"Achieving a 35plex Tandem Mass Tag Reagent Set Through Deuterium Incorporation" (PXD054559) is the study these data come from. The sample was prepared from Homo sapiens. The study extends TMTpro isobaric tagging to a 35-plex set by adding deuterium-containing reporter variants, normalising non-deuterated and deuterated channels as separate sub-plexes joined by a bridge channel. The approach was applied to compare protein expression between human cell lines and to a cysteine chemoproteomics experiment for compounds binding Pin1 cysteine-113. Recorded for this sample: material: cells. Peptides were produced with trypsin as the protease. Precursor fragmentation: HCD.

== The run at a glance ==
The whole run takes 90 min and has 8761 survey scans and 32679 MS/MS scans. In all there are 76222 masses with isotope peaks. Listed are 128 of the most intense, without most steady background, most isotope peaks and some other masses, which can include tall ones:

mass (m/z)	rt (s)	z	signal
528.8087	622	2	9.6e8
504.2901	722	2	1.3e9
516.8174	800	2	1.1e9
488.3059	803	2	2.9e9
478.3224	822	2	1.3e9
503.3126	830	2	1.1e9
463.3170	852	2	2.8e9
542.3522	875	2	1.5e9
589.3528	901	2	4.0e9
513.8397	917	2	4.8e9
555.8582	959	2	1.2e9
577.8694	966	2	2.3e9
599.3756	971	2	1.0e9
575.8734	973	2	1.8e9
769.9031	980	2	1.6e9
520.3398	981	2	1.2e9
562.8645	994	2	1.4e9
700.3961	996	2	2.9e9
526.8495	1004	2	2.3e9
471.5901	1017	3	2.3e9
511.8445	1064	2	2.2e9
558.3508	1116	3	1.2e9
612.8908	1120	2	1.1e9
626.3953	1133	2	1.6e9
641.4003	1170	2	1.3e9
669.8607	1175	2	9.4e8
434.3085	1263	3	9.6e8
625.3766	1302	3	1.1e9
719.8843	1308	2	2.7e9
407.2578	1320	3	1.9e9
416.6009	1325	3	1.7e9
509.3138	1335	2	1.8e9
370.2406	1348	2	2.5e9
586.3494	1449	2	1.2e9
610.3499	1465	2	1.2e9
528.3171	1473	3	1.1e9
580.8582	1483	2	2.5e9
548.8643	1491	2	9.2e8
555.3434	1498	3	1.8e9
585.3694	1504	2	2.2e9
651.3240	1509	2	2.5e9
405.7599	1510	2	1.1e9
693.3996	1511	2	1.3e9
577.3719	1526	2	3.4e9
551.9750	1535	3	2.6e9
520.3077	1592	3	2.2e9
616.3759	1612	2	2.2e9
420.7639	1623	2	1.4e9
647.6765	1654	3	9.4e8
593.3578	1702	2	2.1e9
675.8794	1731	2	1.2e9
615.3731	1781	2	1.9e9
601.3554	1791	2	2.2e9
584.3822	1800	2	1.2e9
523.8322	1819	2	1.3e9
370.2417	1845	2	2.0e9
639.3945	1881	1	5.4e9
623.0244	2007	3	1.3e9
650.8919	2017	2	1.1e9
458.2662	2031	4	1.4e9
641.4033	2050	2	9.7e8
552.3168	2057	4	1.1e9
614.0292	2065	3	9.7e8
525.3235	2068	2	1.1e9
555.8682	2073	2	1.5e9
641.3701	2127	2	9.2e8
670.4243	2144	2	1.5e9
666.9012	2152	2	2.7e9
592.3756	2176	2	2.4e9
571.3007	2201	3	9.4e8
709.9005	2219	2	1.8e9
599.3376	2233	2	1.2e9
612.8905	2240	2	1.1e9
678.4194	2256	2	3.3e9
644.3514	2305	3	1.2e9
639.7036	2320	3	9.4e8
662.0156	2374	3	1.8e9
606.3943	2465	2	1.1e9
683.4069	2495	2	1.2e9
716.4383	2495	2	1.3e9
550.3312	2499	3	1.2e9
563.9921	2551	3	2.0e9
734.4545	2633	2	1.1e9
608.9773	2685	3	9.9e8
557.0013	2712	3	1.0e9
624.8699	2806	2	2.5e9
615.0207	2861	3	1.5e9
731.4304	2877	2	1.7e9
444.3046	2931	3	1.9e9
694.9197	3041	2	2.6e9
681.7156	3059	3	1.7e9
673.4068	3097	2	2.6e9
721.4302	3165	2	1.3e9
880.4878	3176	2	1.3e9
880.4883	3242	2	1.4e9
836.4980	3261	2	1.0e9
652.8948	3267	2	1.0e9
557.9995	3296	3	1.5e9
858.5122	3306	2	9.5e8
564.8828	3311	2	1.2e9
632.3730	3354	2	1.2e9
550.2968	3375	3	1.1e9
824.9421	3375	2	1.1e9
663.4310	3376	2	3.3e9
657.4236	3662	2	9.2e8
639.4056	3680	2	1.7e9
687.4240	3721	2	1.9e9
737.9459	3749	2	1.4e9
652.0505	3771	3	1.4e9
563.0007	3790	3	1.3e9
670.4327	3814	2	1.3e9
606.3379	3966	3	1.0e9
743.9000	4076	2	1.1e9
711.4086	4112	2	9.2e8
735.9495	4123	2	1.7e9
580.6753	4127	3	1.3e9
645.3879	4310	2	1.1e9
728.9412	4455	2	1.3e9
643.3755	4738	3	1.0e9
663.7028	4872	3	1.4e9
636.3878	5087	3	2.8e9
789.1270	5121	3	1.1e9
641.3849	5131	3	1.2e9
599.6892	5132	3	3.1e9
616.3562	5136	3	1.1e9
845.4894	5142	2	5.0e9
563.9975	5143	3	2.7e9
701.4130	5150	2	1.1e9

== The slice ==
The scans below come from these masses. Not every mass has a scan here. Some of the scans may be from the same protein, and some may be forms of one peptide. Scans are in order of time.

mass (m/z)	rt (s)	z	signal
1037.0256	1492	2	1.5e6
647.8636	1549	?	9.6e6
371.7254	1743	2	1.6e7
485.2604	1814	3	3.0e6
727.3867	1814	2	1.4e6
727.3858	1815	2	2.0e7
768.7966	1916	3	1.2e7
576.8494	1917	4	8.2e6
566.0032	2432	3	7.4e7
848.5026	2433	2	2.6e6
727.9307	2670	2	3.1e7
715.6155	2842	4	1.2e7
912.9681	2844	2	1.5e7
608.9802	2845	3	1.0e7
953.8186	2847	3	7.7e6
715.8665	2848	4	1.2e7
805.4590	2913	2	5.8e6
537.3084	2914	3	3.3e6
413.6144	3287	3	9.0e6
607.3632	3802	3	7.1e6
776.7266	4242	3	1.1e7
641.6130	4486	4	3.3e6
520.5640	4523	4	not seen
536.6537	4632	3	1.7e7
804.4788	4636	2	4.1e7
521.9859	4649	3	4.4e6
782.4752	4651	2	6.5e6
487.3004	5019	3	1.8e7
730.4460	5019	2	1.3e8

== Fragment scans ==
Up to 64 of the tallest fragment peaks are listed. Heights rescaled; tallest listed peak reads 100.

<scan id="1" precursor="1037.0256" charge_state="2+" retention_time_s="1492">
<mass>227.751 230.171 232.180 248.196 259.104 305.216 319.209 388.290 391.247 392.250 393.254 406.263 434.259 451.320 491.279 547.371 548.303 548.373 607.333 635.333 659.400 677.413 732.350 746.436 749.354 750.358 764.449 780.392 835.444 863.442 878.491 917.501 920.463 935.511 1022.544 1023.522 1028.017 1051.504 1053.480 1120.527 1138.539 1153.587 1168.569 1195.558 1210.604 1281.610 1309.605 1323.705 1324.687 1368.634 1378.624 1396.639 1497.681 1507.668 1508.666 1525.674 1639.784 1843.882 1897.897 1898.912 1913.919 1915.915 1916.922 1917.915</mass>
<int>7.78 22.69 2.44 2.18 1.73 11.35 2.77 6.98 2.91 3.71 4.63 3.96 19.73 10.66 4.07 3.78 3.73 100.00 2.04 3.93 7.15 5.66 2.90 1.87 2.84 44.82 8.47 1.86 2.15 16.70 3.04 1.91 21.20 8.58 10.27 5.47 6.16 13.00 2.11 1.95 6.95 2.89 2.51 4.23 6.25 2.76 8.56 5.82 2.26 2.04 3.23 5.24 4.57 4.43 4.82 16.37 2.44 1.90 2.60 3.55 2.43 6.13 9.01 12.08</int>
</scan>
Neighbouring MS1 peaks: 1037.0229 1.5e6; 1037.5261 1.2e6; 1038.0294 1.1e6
Marked peaks:
259.104: internal-SGN
305.216: whole tag
406.263: a1
434.259: b1
451.320: y1
491.279: b2
548.303: b3
548.373: y2
607.333: a4
635.333: b4
659.400: y3-H2O
677.413: y3
732.350: b5-H2O
746.436: y4-H2O
750.358: b5
764.449: y4
835.444: a6
863.442: b6
878.491: y5
917.501: y6-H2O
920.463: b7
935.511: y6
1022.544: y7
1028.017: p-H2O++
1051.504: b8
1120.527: b9-H2O
1138.539: b9
1153.587: y8
1195.558: b10
1210.604: y9
1281.610: a11
1309.605: b11
1368.634: a12
1378.624: b12-H2O
1396.639: b12
1497.681: a13
1507.668: b13-H2O
1508.666: b13-NH3
1525.674: b13
1639.784: y14
Best candidate: [TMTpro]-EGGSDLGMSGNSEPK[TMTpro] (prob. 0.99)
Protein: DNA mismatch repair protein Msh3 (MSH3, P20585)

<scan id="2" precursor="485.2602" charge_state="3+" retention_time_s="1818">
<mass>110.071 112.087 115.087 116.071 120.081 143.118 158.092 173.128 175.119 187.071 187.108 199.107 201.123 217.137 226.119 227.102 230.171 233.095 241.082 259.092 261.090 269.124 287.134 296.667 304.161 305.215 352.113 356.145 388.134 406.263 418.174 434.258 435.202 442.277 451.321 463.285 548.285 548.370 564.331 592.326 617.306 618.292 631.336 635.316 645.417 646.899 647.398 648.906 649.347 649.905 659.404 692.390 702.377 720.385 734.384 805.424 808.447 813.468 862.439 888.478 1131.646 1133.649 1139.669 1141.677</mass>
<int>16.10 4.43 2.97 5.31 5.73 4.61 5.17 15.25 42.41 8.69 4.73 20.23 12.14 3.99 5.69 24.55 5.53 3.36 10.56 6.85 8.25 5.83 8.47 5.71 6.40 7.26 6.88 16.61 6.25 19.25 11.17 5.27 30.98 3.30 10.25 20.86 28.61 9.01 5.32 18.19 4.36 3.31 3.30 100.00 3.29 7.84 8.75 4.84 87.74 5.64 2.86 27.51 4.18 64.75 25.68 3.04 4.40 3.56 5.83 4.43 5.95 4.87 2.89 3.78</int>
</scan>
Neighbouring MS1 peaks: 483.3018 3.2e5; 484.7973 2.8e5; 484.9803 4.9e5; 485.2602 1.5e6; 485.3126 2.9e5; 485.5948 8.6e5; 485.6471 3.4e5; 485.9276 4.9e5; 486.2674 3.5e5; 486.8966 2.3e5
Marked peaks:
112.087: immonium R-NH3
158.092: y1-NH3
173.128: internal-SL-CO
175.119: y1
187.071: internal-GE
187.108: internal-VS
201.123: internal-SL
233.095: internal-ME-CO
261.090: internal-ME
287.134: y2-NH3
304.161: y2
305.215: whole tag
406.263: b1
418.174: y3-NH3
435.202: y3
463.285: b2
548.285: y4
564.331: a3
592.326: b3
617.306: y5-H2O
618.292: y5-NH3
631.336: b4-H2O
635.316: y5
649.347: b4
692.390: a5
702.377: b5-H2O
720.385: b5
734.384: y6
805.424: y7
862.439: y8
888.478: b7-H2O
Best candidate: [TMTpro]-TGEGAVSLMER (prob. 0.99)
Protein: Anaphase-promoting complex subunit 5 (ANAPC5, Q9UJX4)

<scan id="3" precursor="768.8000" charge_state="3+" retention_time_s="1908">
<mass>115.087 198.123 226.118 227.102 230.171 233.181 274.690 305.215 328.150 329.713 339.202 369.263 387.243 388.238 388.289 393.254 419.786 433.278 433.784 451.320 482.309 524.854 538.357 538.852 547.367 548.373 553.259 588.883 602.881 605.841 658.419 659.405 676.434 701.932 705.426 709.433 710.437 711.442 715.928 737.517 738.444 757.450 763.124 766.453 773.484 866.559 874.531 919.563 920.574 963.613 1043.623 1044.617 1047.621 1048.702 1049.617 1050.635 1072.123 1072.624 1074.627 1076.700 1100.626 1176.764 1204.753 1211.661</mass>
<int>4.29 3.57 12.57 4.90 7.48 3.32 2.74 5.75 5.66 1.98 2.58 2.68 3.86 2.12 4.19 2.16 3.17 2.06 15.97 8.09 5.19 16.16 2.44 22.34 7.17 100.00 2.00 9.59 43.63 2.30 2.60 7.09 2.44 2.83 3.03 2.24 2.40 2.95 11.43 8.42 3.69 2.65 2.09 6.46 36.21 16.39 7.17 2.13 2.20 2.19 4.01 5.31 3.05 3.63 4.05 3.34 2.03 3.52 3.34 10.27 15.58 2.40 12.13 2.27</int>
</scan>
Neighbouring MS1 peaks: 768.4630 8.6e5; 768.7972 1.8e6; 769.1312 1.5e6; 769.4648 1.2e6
Marked peaks:
198.123: internal-QP-CO
226.118: internal-QP
227.102: internal-EP
274.690: y2++
305.215: whole tag
328.150: internal-PET
339.202: internal-PIQ
369.263: b1++
387.243: y4++
433.784: b2++
451.320: y1
482.309: b3++
538.852: b4++
548.373: y2
553.259: internal-PETPQ
602.881: b5++
605.841: y8-H2O++
658.419: y3-H2O
659.405: y3-NH3
676.434: y3
715.928: b7++
737.517: b1
757.450: b8-H2O++
763.124: p-NH3+++
766.453: b8++
773.484: y4
866.559: b2
874.531: y5
963.613: b3
1048.702: a4
1076.700: b4
1100.626: y7
1176.764: a5
1204.753: b5
1211.661: y8-NH3
Best candidate: [TMTpro]-K[TMTpro]EPIQPETPQPK[TMTpro] (prob. 0.99)
Protein: DNA primase large subunit (PRIM2, P49643)

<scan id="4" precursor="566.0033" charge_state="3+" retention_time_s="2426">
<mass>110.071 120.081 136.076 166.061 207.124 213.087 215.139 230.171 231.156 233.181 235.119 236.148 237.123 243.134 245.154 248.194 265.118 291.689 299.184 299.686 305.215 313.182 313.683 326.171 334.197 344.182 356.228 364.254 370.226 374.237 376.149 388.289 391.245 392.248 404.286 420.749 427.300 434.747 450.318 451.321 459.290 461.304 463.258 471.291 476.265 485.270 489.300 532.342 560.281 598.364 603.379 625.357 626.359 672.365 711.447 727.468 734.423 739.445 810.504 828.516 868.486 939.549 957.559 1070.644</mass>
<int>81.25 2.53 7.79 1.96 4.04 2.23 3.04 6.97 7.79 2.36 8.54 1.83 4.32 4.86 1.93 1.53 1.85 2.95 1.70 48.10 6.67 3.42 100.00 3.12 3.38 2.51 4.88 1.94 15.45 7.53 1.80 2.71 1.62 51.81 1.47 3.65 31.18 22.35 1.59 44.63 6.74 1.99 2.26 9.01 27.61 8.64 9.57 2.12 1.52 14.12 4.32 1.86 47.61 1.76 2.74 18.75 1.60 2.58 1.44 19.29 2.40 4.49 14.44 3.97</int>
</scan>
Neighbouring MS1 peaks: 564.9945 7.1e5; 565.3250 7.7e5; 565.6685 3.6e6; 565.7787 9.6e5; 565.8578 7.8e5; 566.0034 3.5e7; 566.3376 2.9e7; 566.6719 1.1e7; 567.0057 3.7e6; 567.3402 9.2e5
Marked peaks:
110.071: immonium H
136.076: immonium Y
207.124: internal-PH-CO
215.139: internal-IE-CO
235.119: internal-PH
237.123: internal-TY-CO
243.134: internal-IE
265.118: internal-TY
305.215: whole tag
313.683: b3++
326.171: internal-IET-H2O
344.182: internal-IET
364.254: a1
370.226: b4++
392.248: b1
434.747: b5++
451.321: y1
461.304: a2
471.291: b2-H2O
476.265: b6-H2O++
485.270: b6++
489.300: b2
598.364: a3
626.359: b3
711.447: a4
727.468: y3
739.445: b4
810.504: y4-H2O
828.516: y4
868.486: b5
939.549: y5-H2O
957.559: y5
1070.644: y6
Best candidate: [TMTpro]-SPHIETYLK[TMTpro] (prob. 0.99)
Protein: Nucleolar GTP-binding protein 2 (GNL2, Q13823)

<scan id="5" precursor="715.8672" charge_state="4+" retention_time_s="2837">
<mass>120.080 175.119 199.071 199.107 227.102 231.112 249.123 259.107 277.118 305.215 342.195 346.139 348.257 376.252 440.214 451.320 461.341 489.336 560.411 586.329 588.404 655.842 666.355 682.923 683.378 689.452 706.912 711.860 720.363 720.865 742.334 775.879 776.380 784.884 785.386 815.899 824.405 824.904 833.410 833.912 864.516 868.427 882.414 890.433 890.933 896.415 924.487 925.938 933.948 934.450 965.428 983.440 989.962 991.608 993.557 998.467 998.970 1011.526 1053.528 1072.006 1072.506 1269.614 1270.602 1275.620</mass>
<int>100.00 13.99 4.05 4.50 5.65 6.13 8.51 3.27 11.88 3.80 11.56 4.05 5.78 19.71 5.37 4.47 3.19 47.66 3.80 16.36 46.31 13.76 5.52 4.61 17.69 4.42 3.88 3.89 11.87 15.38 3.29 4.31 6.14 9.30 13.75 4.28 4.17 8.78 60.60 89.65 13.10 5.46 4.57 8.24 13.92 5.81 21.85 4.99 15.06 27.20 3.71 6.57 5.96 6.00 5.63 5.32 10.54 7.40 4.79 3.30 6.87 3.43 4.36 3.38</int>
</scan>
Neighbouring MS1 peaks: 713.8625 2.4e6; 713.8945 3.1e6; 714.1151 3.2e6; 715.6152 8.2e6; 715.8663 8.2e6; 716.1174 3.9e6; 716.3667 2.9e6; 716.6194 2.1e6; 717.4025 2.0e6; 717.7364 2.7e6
Marked peaks:
120.080: immonium F
175.119: y1
199.107: internal-PE-CO
227.102: internal-PE
249.123: internal-EF-CO
259.107: internal-EF-H2O
277.118: internal-EF
305.215: whole tag
342.195: y6++
348.257: a1
376.252: b1
461.341: a2
489.336: b2
560.411: a3
586.329: y5
588.404: b3
655.842: y12++
666.355: y6-NH3
683.378: y6
720.363: y13++
720.865: y13++ isotope
742.334: internal-PEETRE
775.879: y14-H2O++
776.380: y14-H2O++ isotope
784.884: y14++
785.386: y14++ isotope
824.405: y15-H2O++
824.904: y15-NH3++
833.410: y15++
833.912: y15++ isotope
864.516: b5
890.433: y16++
890.933: y16++ isotope
924.487: y9
933.948: y17++
934.450: y17++ isotope
989.962: y18-NH3++
993.557: b6
998.467: y18++
998.970: y18++ isotope
1053.528: y10
1072.006: y19++
1072.506: y19++ isotope
Best candidate: [TMTpro]-ALVEFESNPEETREPGSPPSVQR via the M+1 peak (prob. 0.99)
Protein: Coiled-coil domain-containing protein 86 (CCDC86, Q9H6F5)

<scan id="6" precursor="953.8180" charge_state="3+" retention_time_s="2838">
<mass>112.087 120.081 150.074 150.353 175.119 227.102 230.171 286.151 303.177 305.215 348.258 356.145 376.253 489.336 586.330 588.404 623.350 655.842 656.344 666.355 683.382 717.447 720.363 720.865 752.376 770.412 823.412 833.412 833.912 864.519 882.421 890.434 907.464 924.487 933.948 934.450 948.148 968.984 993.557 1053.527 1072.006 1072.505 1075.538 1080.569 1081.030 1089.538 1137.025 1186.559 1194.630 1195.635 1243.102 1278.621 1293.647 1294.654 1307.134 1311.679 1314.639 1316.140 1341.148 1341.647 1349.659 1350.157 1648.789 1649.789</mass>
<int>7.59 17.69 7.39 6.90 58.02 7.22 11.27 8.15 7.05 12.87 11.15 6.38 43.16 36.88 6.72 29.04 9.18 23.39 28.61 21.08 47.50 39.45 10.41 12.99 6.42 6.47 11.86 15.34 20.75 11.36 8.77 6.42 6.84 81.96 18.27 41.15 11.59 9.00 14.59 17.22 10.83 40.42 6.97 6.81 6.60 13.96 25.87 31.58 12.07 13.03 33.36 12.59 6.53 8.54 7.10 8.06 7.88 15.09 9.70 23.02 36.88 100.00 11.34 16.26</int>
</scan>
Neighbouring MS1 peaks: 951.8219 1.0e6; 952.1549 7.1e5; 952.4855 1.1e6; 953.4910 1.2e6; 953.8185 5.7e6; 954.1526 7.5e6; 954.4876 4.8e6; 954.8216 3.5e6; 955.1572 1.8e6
Marked peaks:
112.087: immonium R-NH3
120.081: immonium F
175.119: y1
227.102: internal-PE
286.151: y2-NH3
303.177: y2
305.215: whole tag
348.258: a1
356.145: internal-PEE
376.253: b1
489.336: b2
586.330: y5
588.404: b3
655.842: y12++
656.344: y12++ isotope
666.355: y6-NH3
683.382: y6
717.447: b4
720.363: y13++
720.865: y13++ isotope
770.412: y7
833.412: y15++
833.912: y15++ isotope
864.519: b5
890.434: y16++
907.464: y9-NH3
924.487: y9
933.948: y17++
948.148: p-NH3+++
993.557: b6
1053.527: y10
1072.006: y19++
1194.630: b8
1195.635: b8 isotope
1293.647: y12-NH3
1294.654: y12-NH3 isotope
1648.789: y15-NH3
1649.789: y15-NH3 isotope
Best candidate: [TMTpro]-ALVEFESNPEETREPGSPPSVQR (prob. 0.99)
Protein: Coiled-coil domain-containing protein 86 (CCDC86, Q9H6F5)

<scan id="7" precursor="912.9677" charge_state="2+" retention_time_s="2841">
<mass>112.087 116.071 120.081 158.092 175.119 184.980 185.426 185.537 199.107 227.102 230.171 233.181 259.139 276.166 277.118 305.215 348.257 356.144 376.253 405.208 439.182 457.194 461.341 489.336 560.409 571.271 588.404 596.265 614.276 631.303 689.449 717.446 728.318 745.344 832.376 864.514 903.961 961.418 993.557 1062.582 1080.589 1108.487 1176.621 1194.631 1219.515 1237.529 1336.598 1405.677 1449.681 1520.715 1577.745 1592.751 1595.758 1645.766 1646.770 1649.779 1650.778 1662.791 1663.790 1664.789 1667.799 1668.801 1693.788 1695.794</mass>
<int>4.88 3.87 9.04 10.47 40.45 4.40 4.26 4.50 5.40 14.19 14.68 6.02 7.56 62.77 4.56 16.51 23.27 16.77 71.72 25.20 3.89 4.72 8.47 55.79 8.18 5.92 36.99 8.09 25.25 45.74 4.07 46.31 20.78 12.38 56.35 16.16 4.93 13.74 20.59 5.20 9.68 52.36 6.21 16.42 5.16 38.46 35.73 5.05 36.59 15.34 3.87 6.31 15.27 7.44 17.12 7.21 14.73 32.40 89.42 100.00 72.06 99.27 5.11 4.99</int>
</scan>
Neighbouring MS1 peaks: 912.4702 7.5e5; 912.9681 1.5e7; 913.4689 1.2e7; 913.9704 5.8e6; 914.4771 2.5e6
Relative to scan 6, the neutral mass is about 1034.51 Da lighter. The peaks in common include that scan's b1, b2, b3, b4, b5, b6, b8 and y1.
Marked peaks:
112.087: immonium R-NH3
120.081: immonium F
158.092: y1-NH3
175.119: y1
199.107: internal-PE-CO
227.102: internal-PE
259.139: y2-NH3
276.166: y2
277.118: internal-EF
305.215: whole tag
348.257: a1
356.144: internal-PEE
376.253: b1
405.208: y3
457.194: internal-PEET
461.341: a2
489.336: b2
560.409: a3
588.404: b3
614.276: y5-NH3
631.303: y5
689.449: a4
717.446: b4
728.318: y6-NH3
745.344: y6
832.376: y7
864.514: b5
903.961: p-H2O++
961.418: y8
993.557: b6
1062.582: b7-H2O
1080.589: b7
1108.487: y9
1176.621: b8-H2O
1194.631: b8
1219.515: y10-H2O
1237.529: y10
1336.598: y11
1449.681: y12
Best candidate: [TMTpro]-ALVEFESNPEETR (prob. 0.99)
Protein: Coiled-coil domain-containing protein 86 (CCDC86, Q9H6F5)

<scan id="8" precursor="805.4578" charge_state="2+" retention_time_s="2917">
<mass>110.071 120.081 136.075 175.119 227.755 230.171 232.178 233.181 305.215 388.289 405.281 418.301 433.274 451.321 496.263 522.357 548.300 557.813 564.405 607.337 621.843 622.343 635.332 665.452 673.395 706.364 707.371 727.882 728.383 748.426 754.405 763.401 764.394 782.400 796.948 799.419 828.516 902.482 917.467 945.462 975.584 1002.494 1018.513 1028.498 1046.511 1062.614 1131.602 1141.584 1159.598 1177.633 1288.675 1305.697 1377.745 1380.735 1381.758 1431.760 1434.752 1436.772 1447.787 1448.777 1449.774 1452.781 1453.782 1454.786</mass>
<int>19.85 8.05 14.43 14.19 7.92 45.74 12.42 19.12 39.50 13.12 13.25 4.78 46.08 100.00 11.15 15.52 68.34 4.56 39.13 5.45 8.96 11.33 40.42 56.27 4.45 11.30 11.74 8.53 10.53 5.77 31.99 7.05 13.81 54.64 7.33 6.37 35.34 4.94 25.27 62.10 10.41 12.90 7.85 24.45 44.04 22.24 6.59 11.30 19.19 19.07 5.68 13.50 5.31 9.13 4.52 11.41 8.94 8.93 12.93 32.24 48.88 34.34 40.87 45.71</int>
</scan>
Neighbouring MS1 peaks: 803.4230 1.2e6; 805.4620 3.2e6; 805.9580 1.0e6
Marked peaks:
120.081: immonium F
136.075: immonium Y
305.215: whole tag
405.281: a1
433.274: b1
451.321: y1
548.300: b2
564.405: y2
607.337: a3
635.332: b3
665.452: y3
754.405: a4
764.394: b4-H2O
782.400: b4
796.948: p-NH3++
828.516: y4
917.467: a5
945.462: b5
975.584: y5
1018.513: a6
1028.498: b6-H2O
1046.511: b6
1062.614: y6
1131.602: a7
1141.584: b7-H2O
1159.598: b7
1177.633: y7
Best candidate: [TMTpro]-QDSFYTLK[TMTpro] (prob. 0.99)
Protein: Ras-related protein Rab-31 (RAB31, Q13636)

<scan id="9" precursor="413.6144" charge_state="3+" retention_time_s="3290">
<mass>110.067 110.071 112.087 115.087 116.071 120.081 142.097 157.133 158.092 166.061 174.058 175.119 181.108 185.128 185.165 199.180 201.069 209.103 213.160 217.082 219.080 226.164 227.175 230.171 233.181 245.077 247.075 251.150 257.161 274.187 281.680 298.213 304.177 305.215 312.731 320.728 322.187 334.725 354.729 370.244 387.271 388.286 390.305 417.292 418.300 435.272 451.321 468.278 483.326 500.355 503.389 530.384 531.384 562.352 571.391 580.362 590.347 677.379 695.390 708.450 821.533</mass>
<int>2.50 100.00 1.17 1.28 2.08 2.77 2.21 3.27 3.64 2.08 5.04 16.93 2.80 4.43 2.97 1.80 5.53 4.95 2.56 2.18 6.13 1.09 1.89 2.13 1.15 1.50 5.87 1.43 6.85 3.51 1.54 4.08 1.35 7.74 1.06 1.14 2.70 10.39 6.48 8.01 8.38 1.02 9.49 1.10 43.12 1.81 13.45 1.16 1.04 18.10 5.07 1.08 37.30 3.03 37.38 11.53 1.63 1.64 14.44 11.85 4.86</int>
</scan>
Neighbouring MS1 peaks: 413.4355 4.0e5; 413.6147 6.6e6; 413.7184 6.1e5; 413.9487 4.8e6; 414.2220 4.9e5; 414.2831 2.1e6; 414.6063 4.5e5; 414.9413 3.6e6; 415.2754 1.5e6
Marked peaks:
110.071: immonium H
112.087: immonium R-NH3
157.133: internal-AI-CO
158.092: y1-NH3
175.119: y1
181.108: internal-HA-CO
185.128: internal-AI
185.165: internal-LV-CO
199.180: internal-IL-CO
209.103: internal-HA
213.160: internal-LV
227.175: internal-IL
251.150: internal-IH
257.161: y2-NH3
274.187: y2
298.213: internal-AIL
305.215: whole tag
322.187: internal-IHA
334.725: b3++
354.729: y6++
370.244: b4++
387.271: y3
390.305: a1
418.300: b1
435.272: internal-IHAI
483.326: b6++
500.355: y4
503.389: a2
531.384: b2
571.391: y5
708.450: y6
821.533: y7
Best candidate: [TMTpro]-LIHAILVR (prob. 0.99)
Protein: Microtubule cross-linking factor 2 (MTCL2, O94964)

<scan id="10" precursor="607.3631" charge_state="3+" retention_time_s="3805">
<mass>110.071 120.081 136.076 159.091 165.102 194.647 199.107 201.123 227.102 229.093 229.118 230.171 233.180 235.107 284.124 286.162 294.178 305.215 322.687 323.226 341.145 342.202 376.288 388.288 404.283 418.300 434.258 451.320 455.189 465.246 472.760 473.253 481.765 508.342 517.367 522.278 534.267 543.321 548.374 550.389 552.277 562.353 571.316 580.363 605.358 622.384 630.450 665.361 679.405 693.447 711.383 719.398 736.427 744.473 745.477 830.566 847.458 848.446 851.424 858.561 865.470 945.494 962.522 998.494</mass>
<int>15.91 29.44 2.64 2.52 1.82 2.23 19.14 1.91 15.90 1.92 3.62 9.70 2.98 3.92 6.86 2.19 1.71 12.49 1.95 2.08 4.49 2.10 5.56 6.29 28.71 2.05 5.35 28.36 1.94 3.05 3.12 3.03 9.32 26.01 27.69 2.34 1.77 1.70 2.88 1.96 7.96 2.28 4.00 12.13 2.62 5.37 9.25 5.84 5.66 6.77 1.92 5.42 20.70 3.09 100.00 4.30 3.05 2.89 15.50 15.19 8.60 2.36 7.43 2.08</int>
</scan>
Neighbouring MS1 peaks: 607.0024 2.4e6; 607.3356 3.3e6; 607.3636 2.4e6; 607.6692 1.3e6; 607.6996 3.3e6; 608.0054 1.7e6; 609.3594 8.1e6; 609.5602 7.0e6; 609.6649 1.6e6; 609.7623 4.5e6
Marked peaks:
199.107: internal-PE-CO
201.123: internal-ID-CO
227.102: internal-PE
229.093: internal-GGN
229.118: internal-ID
284.124: internal-PEG
305.215: whole tag
341.145: internal-PEGG
342.202: internal-IID
376.288: a1
404.283: b1
451.320: y1
455.189: internal-PEGGN
472.760: y7-H2O++
473.253: y7-NH3++
481.765: y7++
508.342: y2
517.367: b2
605.358: y3-NH3
622.384: y3
630.450: b3
679.405: y4
719.398: y5-NH3
736.427: y5
745.477: b4
830.566: a5
847.458: y6-H2O
848.446: y6-NH3
858.561: b5
865.470: y6
945.494: y7-NH3
962.522: y7
Best candidate: [TMTpro]-VIIDIPEGGNGK[TMTpro] (prob. 0.99)
Protein: SH3 domain-containing protein 19 (SH3D19, Q5HYK7)

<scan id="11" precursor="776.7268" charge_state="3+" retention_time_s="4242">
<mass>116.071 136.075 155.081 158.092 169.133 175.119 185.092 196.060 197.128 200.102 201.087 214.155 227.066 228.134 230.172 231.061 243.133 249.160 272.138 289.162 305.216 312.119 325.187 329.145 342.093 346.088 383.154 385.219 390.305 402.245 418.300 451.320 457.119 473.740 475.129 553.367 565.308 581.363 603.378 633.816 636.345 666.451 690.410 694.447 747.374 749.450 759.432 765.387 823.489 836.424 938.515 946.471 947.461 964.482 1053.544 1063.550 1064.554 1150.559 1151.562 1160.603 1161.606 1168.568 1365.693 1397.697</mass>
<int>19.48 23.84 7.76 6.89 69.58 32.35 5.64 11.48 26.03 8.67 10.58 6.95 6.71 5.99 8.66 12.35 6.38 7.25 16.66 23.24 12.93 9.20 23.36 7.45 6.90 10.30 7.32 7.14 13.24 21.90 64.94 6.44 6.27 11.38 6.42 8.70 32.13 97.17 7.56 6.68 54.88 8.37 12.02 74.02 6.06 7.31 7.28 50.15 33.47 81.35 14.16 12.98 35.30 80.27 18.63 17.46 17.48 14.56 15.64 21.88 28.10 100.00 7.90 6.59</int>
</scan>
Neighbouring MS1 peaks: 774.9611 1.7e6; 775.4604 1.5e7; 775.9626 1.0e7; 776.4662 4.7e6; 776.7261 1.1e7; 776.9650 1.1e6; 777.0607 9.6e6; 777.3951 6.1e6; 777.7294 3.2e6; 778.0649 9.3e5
Marked peaks:
136.075: immonium Y
158.092: y1-NH3
169.133: internal-PV-CO
175.119: y1
197.128: internal-PV
200.102: internal-QA
201.087: internal-AE
228.134: internal-VQ
231.061: internal-DD
243.133: internal-LE
272.138: y2-NH3
289.162: y2
305.216: whole tag
325.187: internal-PVQ
329.145: internal-QAE
346.088: internal-DDD
385.219: y3-NH3
390.305: a1
402.245: y3
418.300: b1
473.740: y8-H2O++
475.129: internal-EDDD
553.367: a2
565.308: y4
581.363: b2
636.345: y5
666.451: a3
694.447: b3
747.374: y6-H2O
765.387: y6
823.489: b4
836.424: y7
938.515: b5
946.471: y8-H2O
947.461: y8-NH3
964.482: y8
1053.544: b6
1063.550: y9
1064.554: y9 isotope
1150.559: b7-H2O
1151.562: b7-H2O isotope
1160.603: y10
1161.606: y10 isotope
1168.568: b7
Best candidate: [TMTpro]-LYLEDDDPVQAEAYINR (prob. 0.99)
Protein: COP9 signalosome complex subunit 4 (COPS4, Q9BT78)

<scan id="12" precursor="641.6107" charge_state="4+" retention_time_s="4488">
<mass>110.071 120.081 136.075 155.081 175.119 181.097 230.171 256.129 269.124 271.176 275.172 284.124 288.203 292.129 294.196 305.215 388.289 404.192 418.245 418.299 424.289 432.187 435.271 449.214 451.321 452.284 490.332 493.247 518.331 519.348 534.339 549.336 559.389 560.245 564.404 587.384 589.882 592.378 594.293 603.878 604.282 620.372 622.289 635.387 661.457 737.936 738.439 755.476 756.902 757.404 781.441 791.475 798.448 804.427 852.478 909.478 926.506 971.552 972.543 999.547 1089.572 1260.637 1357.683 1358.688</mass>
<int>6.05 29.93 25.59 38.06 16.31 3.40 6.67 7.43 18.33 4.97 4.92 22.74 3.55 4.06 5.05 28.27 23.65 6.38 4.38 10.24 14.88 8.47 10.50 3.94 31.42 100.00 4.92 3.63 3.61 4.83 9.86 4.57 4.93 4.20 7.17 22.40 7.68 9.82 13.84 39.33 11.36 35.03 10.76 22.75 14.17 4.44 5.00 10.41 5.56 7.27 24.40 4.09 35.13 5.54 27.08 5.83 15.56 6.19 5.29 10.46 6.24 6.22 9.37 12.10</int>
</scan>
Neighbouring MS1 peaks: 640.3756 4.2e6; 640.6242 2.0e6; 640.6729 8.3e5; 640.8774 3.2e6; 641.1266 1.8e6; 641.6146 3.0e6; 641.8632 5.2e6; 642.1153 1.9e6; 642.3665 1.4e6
Marked peaks:
120.081: immonium F
136.075: immonium Y
155.081: internal-PG
175.119: y1
269.124: internal-PGN
271.176: y2-NH3
288.203: y2
292.129: internal-YQ
305.215: whole tag
418.245: y3-NH3
424.289: a1
432.187: internal-PGNY
435.271: y3
452.284: b1
490.332: internal-GK[TMTpro]
534.339: y4
549.336: b2
560.245: internal-PGNYQ
587.384: internal-PGK[TMTpro]
592.378: a3
603.878: b6++
620.372: b3
635.387: y5
737.936: b9++
738.439: b9++ isotope
755.476: internal-PAPGK[TMTpro]
798.448: y6
909.478: y7-NH3
926.506: y7
972.543: y14++
999.547: y15-NH3++
1089.572: y8
1260.637: y10
1357.683: y11
1358.688: y11 isotope
Best candidate: [TMTpro]-FPAPGK[TMTpro]PGNYQYTVFLR (prob. 0.99)
Protein: Translocation protein SEC63 homolog (SEC63, Q9UGP8)

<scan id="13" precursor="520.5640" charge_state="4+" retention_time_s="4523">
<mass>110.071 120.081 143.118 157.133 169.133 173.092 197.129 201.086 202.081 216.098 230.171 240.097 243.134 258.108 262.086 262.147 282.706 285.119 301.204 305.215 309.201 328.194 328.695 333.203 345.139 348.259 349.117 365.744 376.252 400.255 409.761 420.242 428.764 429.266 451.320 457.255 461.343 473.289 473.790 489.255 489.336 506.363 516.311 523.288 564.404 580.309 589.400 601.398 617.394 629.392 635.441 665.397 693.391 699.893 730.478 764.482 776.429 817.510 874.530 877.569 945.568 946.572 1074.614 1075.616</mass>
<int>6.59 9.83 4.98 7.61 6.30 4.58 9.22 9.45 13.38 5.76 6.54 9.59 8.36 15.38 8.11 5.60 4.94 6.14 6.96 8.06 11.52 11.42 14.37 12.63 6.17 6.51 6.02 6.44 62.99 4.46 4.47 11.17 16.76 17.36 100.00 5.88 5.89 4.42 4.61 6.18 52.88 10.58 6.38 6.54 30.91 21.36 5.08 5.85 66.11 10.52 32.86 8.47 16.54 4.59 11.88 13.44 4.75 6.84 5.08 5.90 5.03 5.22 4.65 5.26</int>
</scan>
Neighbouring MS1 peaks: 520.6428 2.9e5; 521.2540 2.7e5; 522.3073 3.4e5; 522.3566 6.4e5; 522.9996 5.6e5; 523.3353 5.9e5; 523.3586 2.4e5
Marked peaks:
173.092: internal-AE-CO
201.086: internal-AE
216.098: internal-SGA
240.097: internal-EQ-H2O
243.134: internal-LE
258.108: internal-EQ
282.706: y2++
305.215: whole tag
345.139: internal-SGAE
348.259: a1
376.252: b1
451.320: y1
461.343: a2
489.336: b2
516.311: p-NH3++++
564.404: y2
589.400: a3
617.394: b3
635.441: y3
730.478: b4
764.482: y4
817.510: b5
874.530: b6
877.569: y5
945.568: b7
946.572: b7 isotope
1074.614: b8
1075.616: b8 isotope
Best candidate: [TMTpro]-AIQLSGAEQLEALK[TMTpro] (prob. 0.99)
Protein: COP9 signalosome complex subunit 4 (COPS4, Q9BT78)

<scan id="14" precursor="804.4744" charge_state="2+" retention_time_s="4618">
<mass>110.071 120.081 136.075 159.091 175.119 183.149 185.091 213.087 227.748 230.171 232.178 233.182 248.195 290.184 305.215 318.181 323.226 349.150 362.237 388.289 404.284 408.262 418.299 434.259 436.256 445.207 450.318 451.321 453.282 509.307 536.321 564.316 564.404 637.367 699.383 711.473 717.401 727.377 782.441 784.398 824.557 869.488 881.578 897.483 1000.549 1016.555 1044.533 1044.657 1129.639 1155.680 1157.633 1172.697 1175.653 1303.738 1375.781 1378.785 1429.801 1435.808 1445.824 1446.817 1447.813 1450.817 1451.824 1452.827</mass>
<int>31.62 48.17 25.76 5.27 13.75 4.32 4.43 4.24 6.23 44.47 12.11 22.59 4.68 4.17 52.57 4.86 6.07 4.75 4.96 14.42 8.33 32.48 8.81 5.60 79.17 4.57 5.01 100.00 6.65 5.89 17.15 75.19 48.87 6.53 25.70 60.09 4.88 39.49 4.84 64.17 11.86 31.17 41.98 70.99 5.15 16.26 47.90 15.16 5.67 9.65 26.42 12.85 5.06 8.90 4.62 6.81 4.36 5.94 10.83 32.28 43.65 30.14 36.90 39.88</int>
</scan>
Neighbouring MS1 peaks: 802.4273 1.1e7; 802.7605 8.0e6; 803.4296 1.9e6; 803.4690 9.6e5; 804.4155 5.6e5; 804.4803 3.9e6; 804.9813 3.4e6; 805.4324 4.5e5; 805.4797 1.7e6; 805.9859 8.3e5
Marked peaks:
120.081: immonium F
136.075: immonium Y
305.215: whole tag
318.181: internal-GLF
349.150: internal-QYG
408.262: a1
436.256: b1
451.321: y1
536.321: a2
564.316: b2
564.404: y2
699.383: a3
711.473: y3
727.377: b3
784.398: b4
824.557: y4
869.488: a5
881.578: y5
897.483: b5
1129.639: a7
1155.680: y7-NH3
1157.633: b7
1172.697: y7
Best candidate: [TMTpro]-MQYGLFLK[TMTpro] (prob. 0.99)
Protein: DNA primase large subunit (PRIM2, P49643)

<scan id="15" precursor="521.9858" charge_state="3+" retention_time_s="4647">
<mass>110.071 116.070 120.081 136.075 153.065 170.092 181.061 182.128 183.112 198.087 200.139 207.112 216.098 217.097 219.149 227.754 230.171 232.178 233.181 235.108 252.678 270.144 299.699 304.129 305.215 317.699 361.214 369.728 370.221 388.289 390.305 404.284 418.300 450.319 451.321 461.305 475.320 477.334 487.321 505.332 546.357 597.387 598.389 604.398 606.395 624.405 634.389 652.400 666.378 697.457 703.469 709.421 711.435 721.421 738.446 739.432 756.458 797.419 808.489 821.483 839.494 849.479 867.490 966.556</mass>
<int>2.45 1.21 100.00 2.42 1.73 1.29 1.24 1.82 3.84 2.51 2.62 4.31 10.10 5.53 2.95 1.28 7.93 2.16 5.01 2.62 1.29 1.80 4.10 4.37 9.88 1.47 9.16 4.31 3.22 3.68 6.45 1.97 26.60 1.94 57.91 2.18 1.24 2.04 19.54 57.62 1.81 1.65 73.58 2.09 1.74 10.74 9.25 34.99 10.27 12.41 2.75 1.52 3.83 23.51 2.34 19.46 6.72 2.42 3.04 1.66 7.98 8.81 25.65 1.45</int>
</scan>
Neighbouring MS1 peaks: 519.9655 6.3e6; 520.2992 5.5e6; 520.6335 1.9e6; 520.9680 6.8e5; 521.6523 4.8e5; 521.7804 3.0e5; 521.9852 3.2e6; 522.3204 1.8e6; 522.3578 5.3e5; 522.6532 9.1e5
Marked peaks:
120.081: immonium F
198.087: internal-SQ-H2O
207.112: internal-SF-CO
216.098: internal-SQ
217.097: internal-SF-H2O
235.108: internal-SF
299.699: y2++
305.215: whole tag
390.305: a1
418.300: b1
451.321: y1
477.334: a2
487.321: b2-H2O
505.332: b2
598.389: y2
624.405: a3
634.389: b3-H2O
652.400: b3
697.457: y3
711.435: a4
721.421: b4-H2O
739.432: b4
808.489: y4-NH3
839.494: a5
849.479: b5-H2O
867.490: b5
966.556: b6
Best candidate: [TMTpro]-LSFSQVFK[TMTpro] (prob. 0.99)
Protein: Anaphase-promoting complex subunit 5 (ANAPC5, Q9UJX4)

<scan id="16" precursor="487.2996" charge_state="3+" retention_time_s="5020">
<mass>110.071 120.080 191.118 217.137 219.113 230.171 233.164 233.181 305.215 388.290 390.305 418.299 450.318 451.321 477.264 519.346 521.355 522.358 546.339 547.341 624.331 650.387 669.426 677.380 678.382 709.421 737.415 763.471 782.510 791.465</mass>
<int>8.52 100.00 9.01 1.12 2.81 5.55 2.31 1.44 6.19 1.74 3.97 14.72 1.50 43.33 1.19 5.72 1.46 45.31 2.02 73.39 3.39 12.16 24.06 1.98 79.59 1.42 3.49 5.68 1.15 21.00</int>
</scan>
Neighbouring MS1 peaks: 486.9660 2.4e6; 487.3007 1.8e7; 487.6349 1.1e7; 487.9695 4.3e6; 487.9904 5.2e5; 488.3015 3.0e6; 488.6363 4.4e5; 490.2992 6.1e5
Marked peaks:
120.080: immonium F
191.118: internal-FA-CO
219.113: internal-FA
305.215: whole tag
390.305: a1
418.299: b1
451.321: y1
519.346: a2
522.358: y2
547.341: b2
650.387: a3
669.426: y3
678.382: b3
763.471: a4
782.510: y4
791.465: b4
Best candidate: [TMTpro]-LEMIFAK[TMTpro] (prob. 0.99)
Protein: Isoform 3 of CLIP-associating protein 2 (CLASP2, O75122-3)

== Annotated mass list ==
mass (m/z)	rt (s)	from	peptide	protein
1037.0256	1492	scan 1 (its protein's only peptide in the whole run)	[TMTpro]-EGGSDLGMSGNSEPK[TMTpro]	MSH3 (rests on one peptide)
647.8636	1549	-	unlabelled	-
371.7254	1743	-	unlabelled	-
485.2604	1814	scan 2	[TMTpro]-TGEGAVSLMER	ANAPC5
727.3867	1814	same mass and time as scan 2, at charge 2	[TMTpro]-TGEGAVSLMER	ANAPC5
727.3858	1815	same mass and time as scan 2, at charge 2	[TMTpro]-TGEGAVSLMER	ANAPC5
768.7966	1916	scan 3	[TMTpro]-K[TMTpro]EPIQPETPQPK[TMTpro]	PRIM2
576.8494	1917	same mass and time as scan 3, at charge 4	[TMTpro]-K[TMTpro]EPIQPETPQPK[TMTpro]	PRIM2
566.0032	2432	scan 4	[TMTpro]-SPHIETYLK[TMTpro]	GNL2
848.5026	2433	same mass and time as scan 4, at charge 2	[TMTpro]-SPHIETYLK[TMTpro]	GNL2
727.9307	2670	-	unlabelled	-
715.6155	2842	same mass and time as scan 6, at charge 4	[TMTpro]-ALVEFESNPEETREPGSPPSVQR	CCDC86
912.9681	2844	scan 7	[TMTpro]-ALVEFESNPEETR	CCDC86
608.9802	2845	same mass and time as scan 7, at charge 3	[TMTpro]-ALVEFESNPEETR	CCDC86
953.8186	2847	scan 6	[TMTpro]-ALVEFESNPEETREPGSPPSVQR	CCDC86
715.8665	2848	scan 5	[TMTpro]-ALVEFESNPEETREPGSPPSVQR via the M+1 peak	CCDC86
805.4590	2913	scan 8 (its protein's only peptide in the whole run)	[TMTpro]-QDSFYTLK[TMTpro]	RAB31 (rests on one peptide)
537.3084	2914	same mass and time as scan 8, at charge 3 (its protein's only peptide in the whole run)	[TMTpro]-QDSFYTLK[TMTpro]	RAB31 (rests on one peptide)
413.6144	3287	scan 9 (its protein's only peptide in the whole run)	[TMTpro]-LIHAILVR	MTCL2 (rests on one peptide)
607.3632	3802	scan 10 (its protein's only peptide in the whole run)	[TMTpro]-VIIDIPEGGNGK[TMTpro]	SH3D19 (rests on one peptide)
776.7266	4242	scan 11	[TMTpro]-LYLEDDDPVQAEAYINR	COPS4
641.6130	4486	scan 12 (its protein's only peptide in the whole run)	[TMTpro]-FPAPGK[TMTpro]PGNYQYTVFLR	SEC63 (rests on one peptide)
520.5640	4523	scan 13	[TMTpro]-AIQLSGAEQLEALK[TMTpro]	COPS4
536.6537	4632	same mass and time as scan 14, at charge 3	[TMTpro]-MQYGLFLK[TMTpro]	PRIM2
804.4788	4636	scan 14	[TMTpro]-MQYGLFLK[TMTpro]	PRIM2
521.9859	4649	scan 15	[TMTpro]-LSFSQVFK[TMTpro]	ANAPC5
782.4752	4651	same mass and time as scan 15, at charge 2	[TMTpro]-LSFSQVFK[TMTpro]	ANAPC5
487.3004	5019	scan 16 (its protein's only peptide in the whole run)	[TMTpro]-LEMIFAK[TMTpro]	CLASP2 (rests on one peptide)
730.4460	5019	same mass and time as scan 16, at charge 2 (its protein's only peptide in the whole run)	[TMTpro]-LEMIFAK[TMTpro]	CLASP2 (rests on one peptide)

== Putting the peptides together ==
- Scans 2 and 15: 2 peptides of Anaphase-promoting complex subunit 5 (ANAPC5, Q9UJX4). These scans cover residues 47-57 and 146-153 of its 755 residues.
- Scans 3 and 14: 2 peptides of DNA primase large subunit (PRIM2, P49643). These scans cover residues 307-314 and 463-474 of its 509 residues.
- Scans 5, 6 and 7: 2 peptides of Coiled-coil domain-containing protein 86 (CCDC86, Q9H6F5). These scans cover residues 31-53 of its 360 residues.
- Scans 11 and 13: 2 peptides of COP9 signalosome complex subunit 4 (COPS4, Q9BT78). These scans cover residues 33-46 and 154-170 of its 406 residues.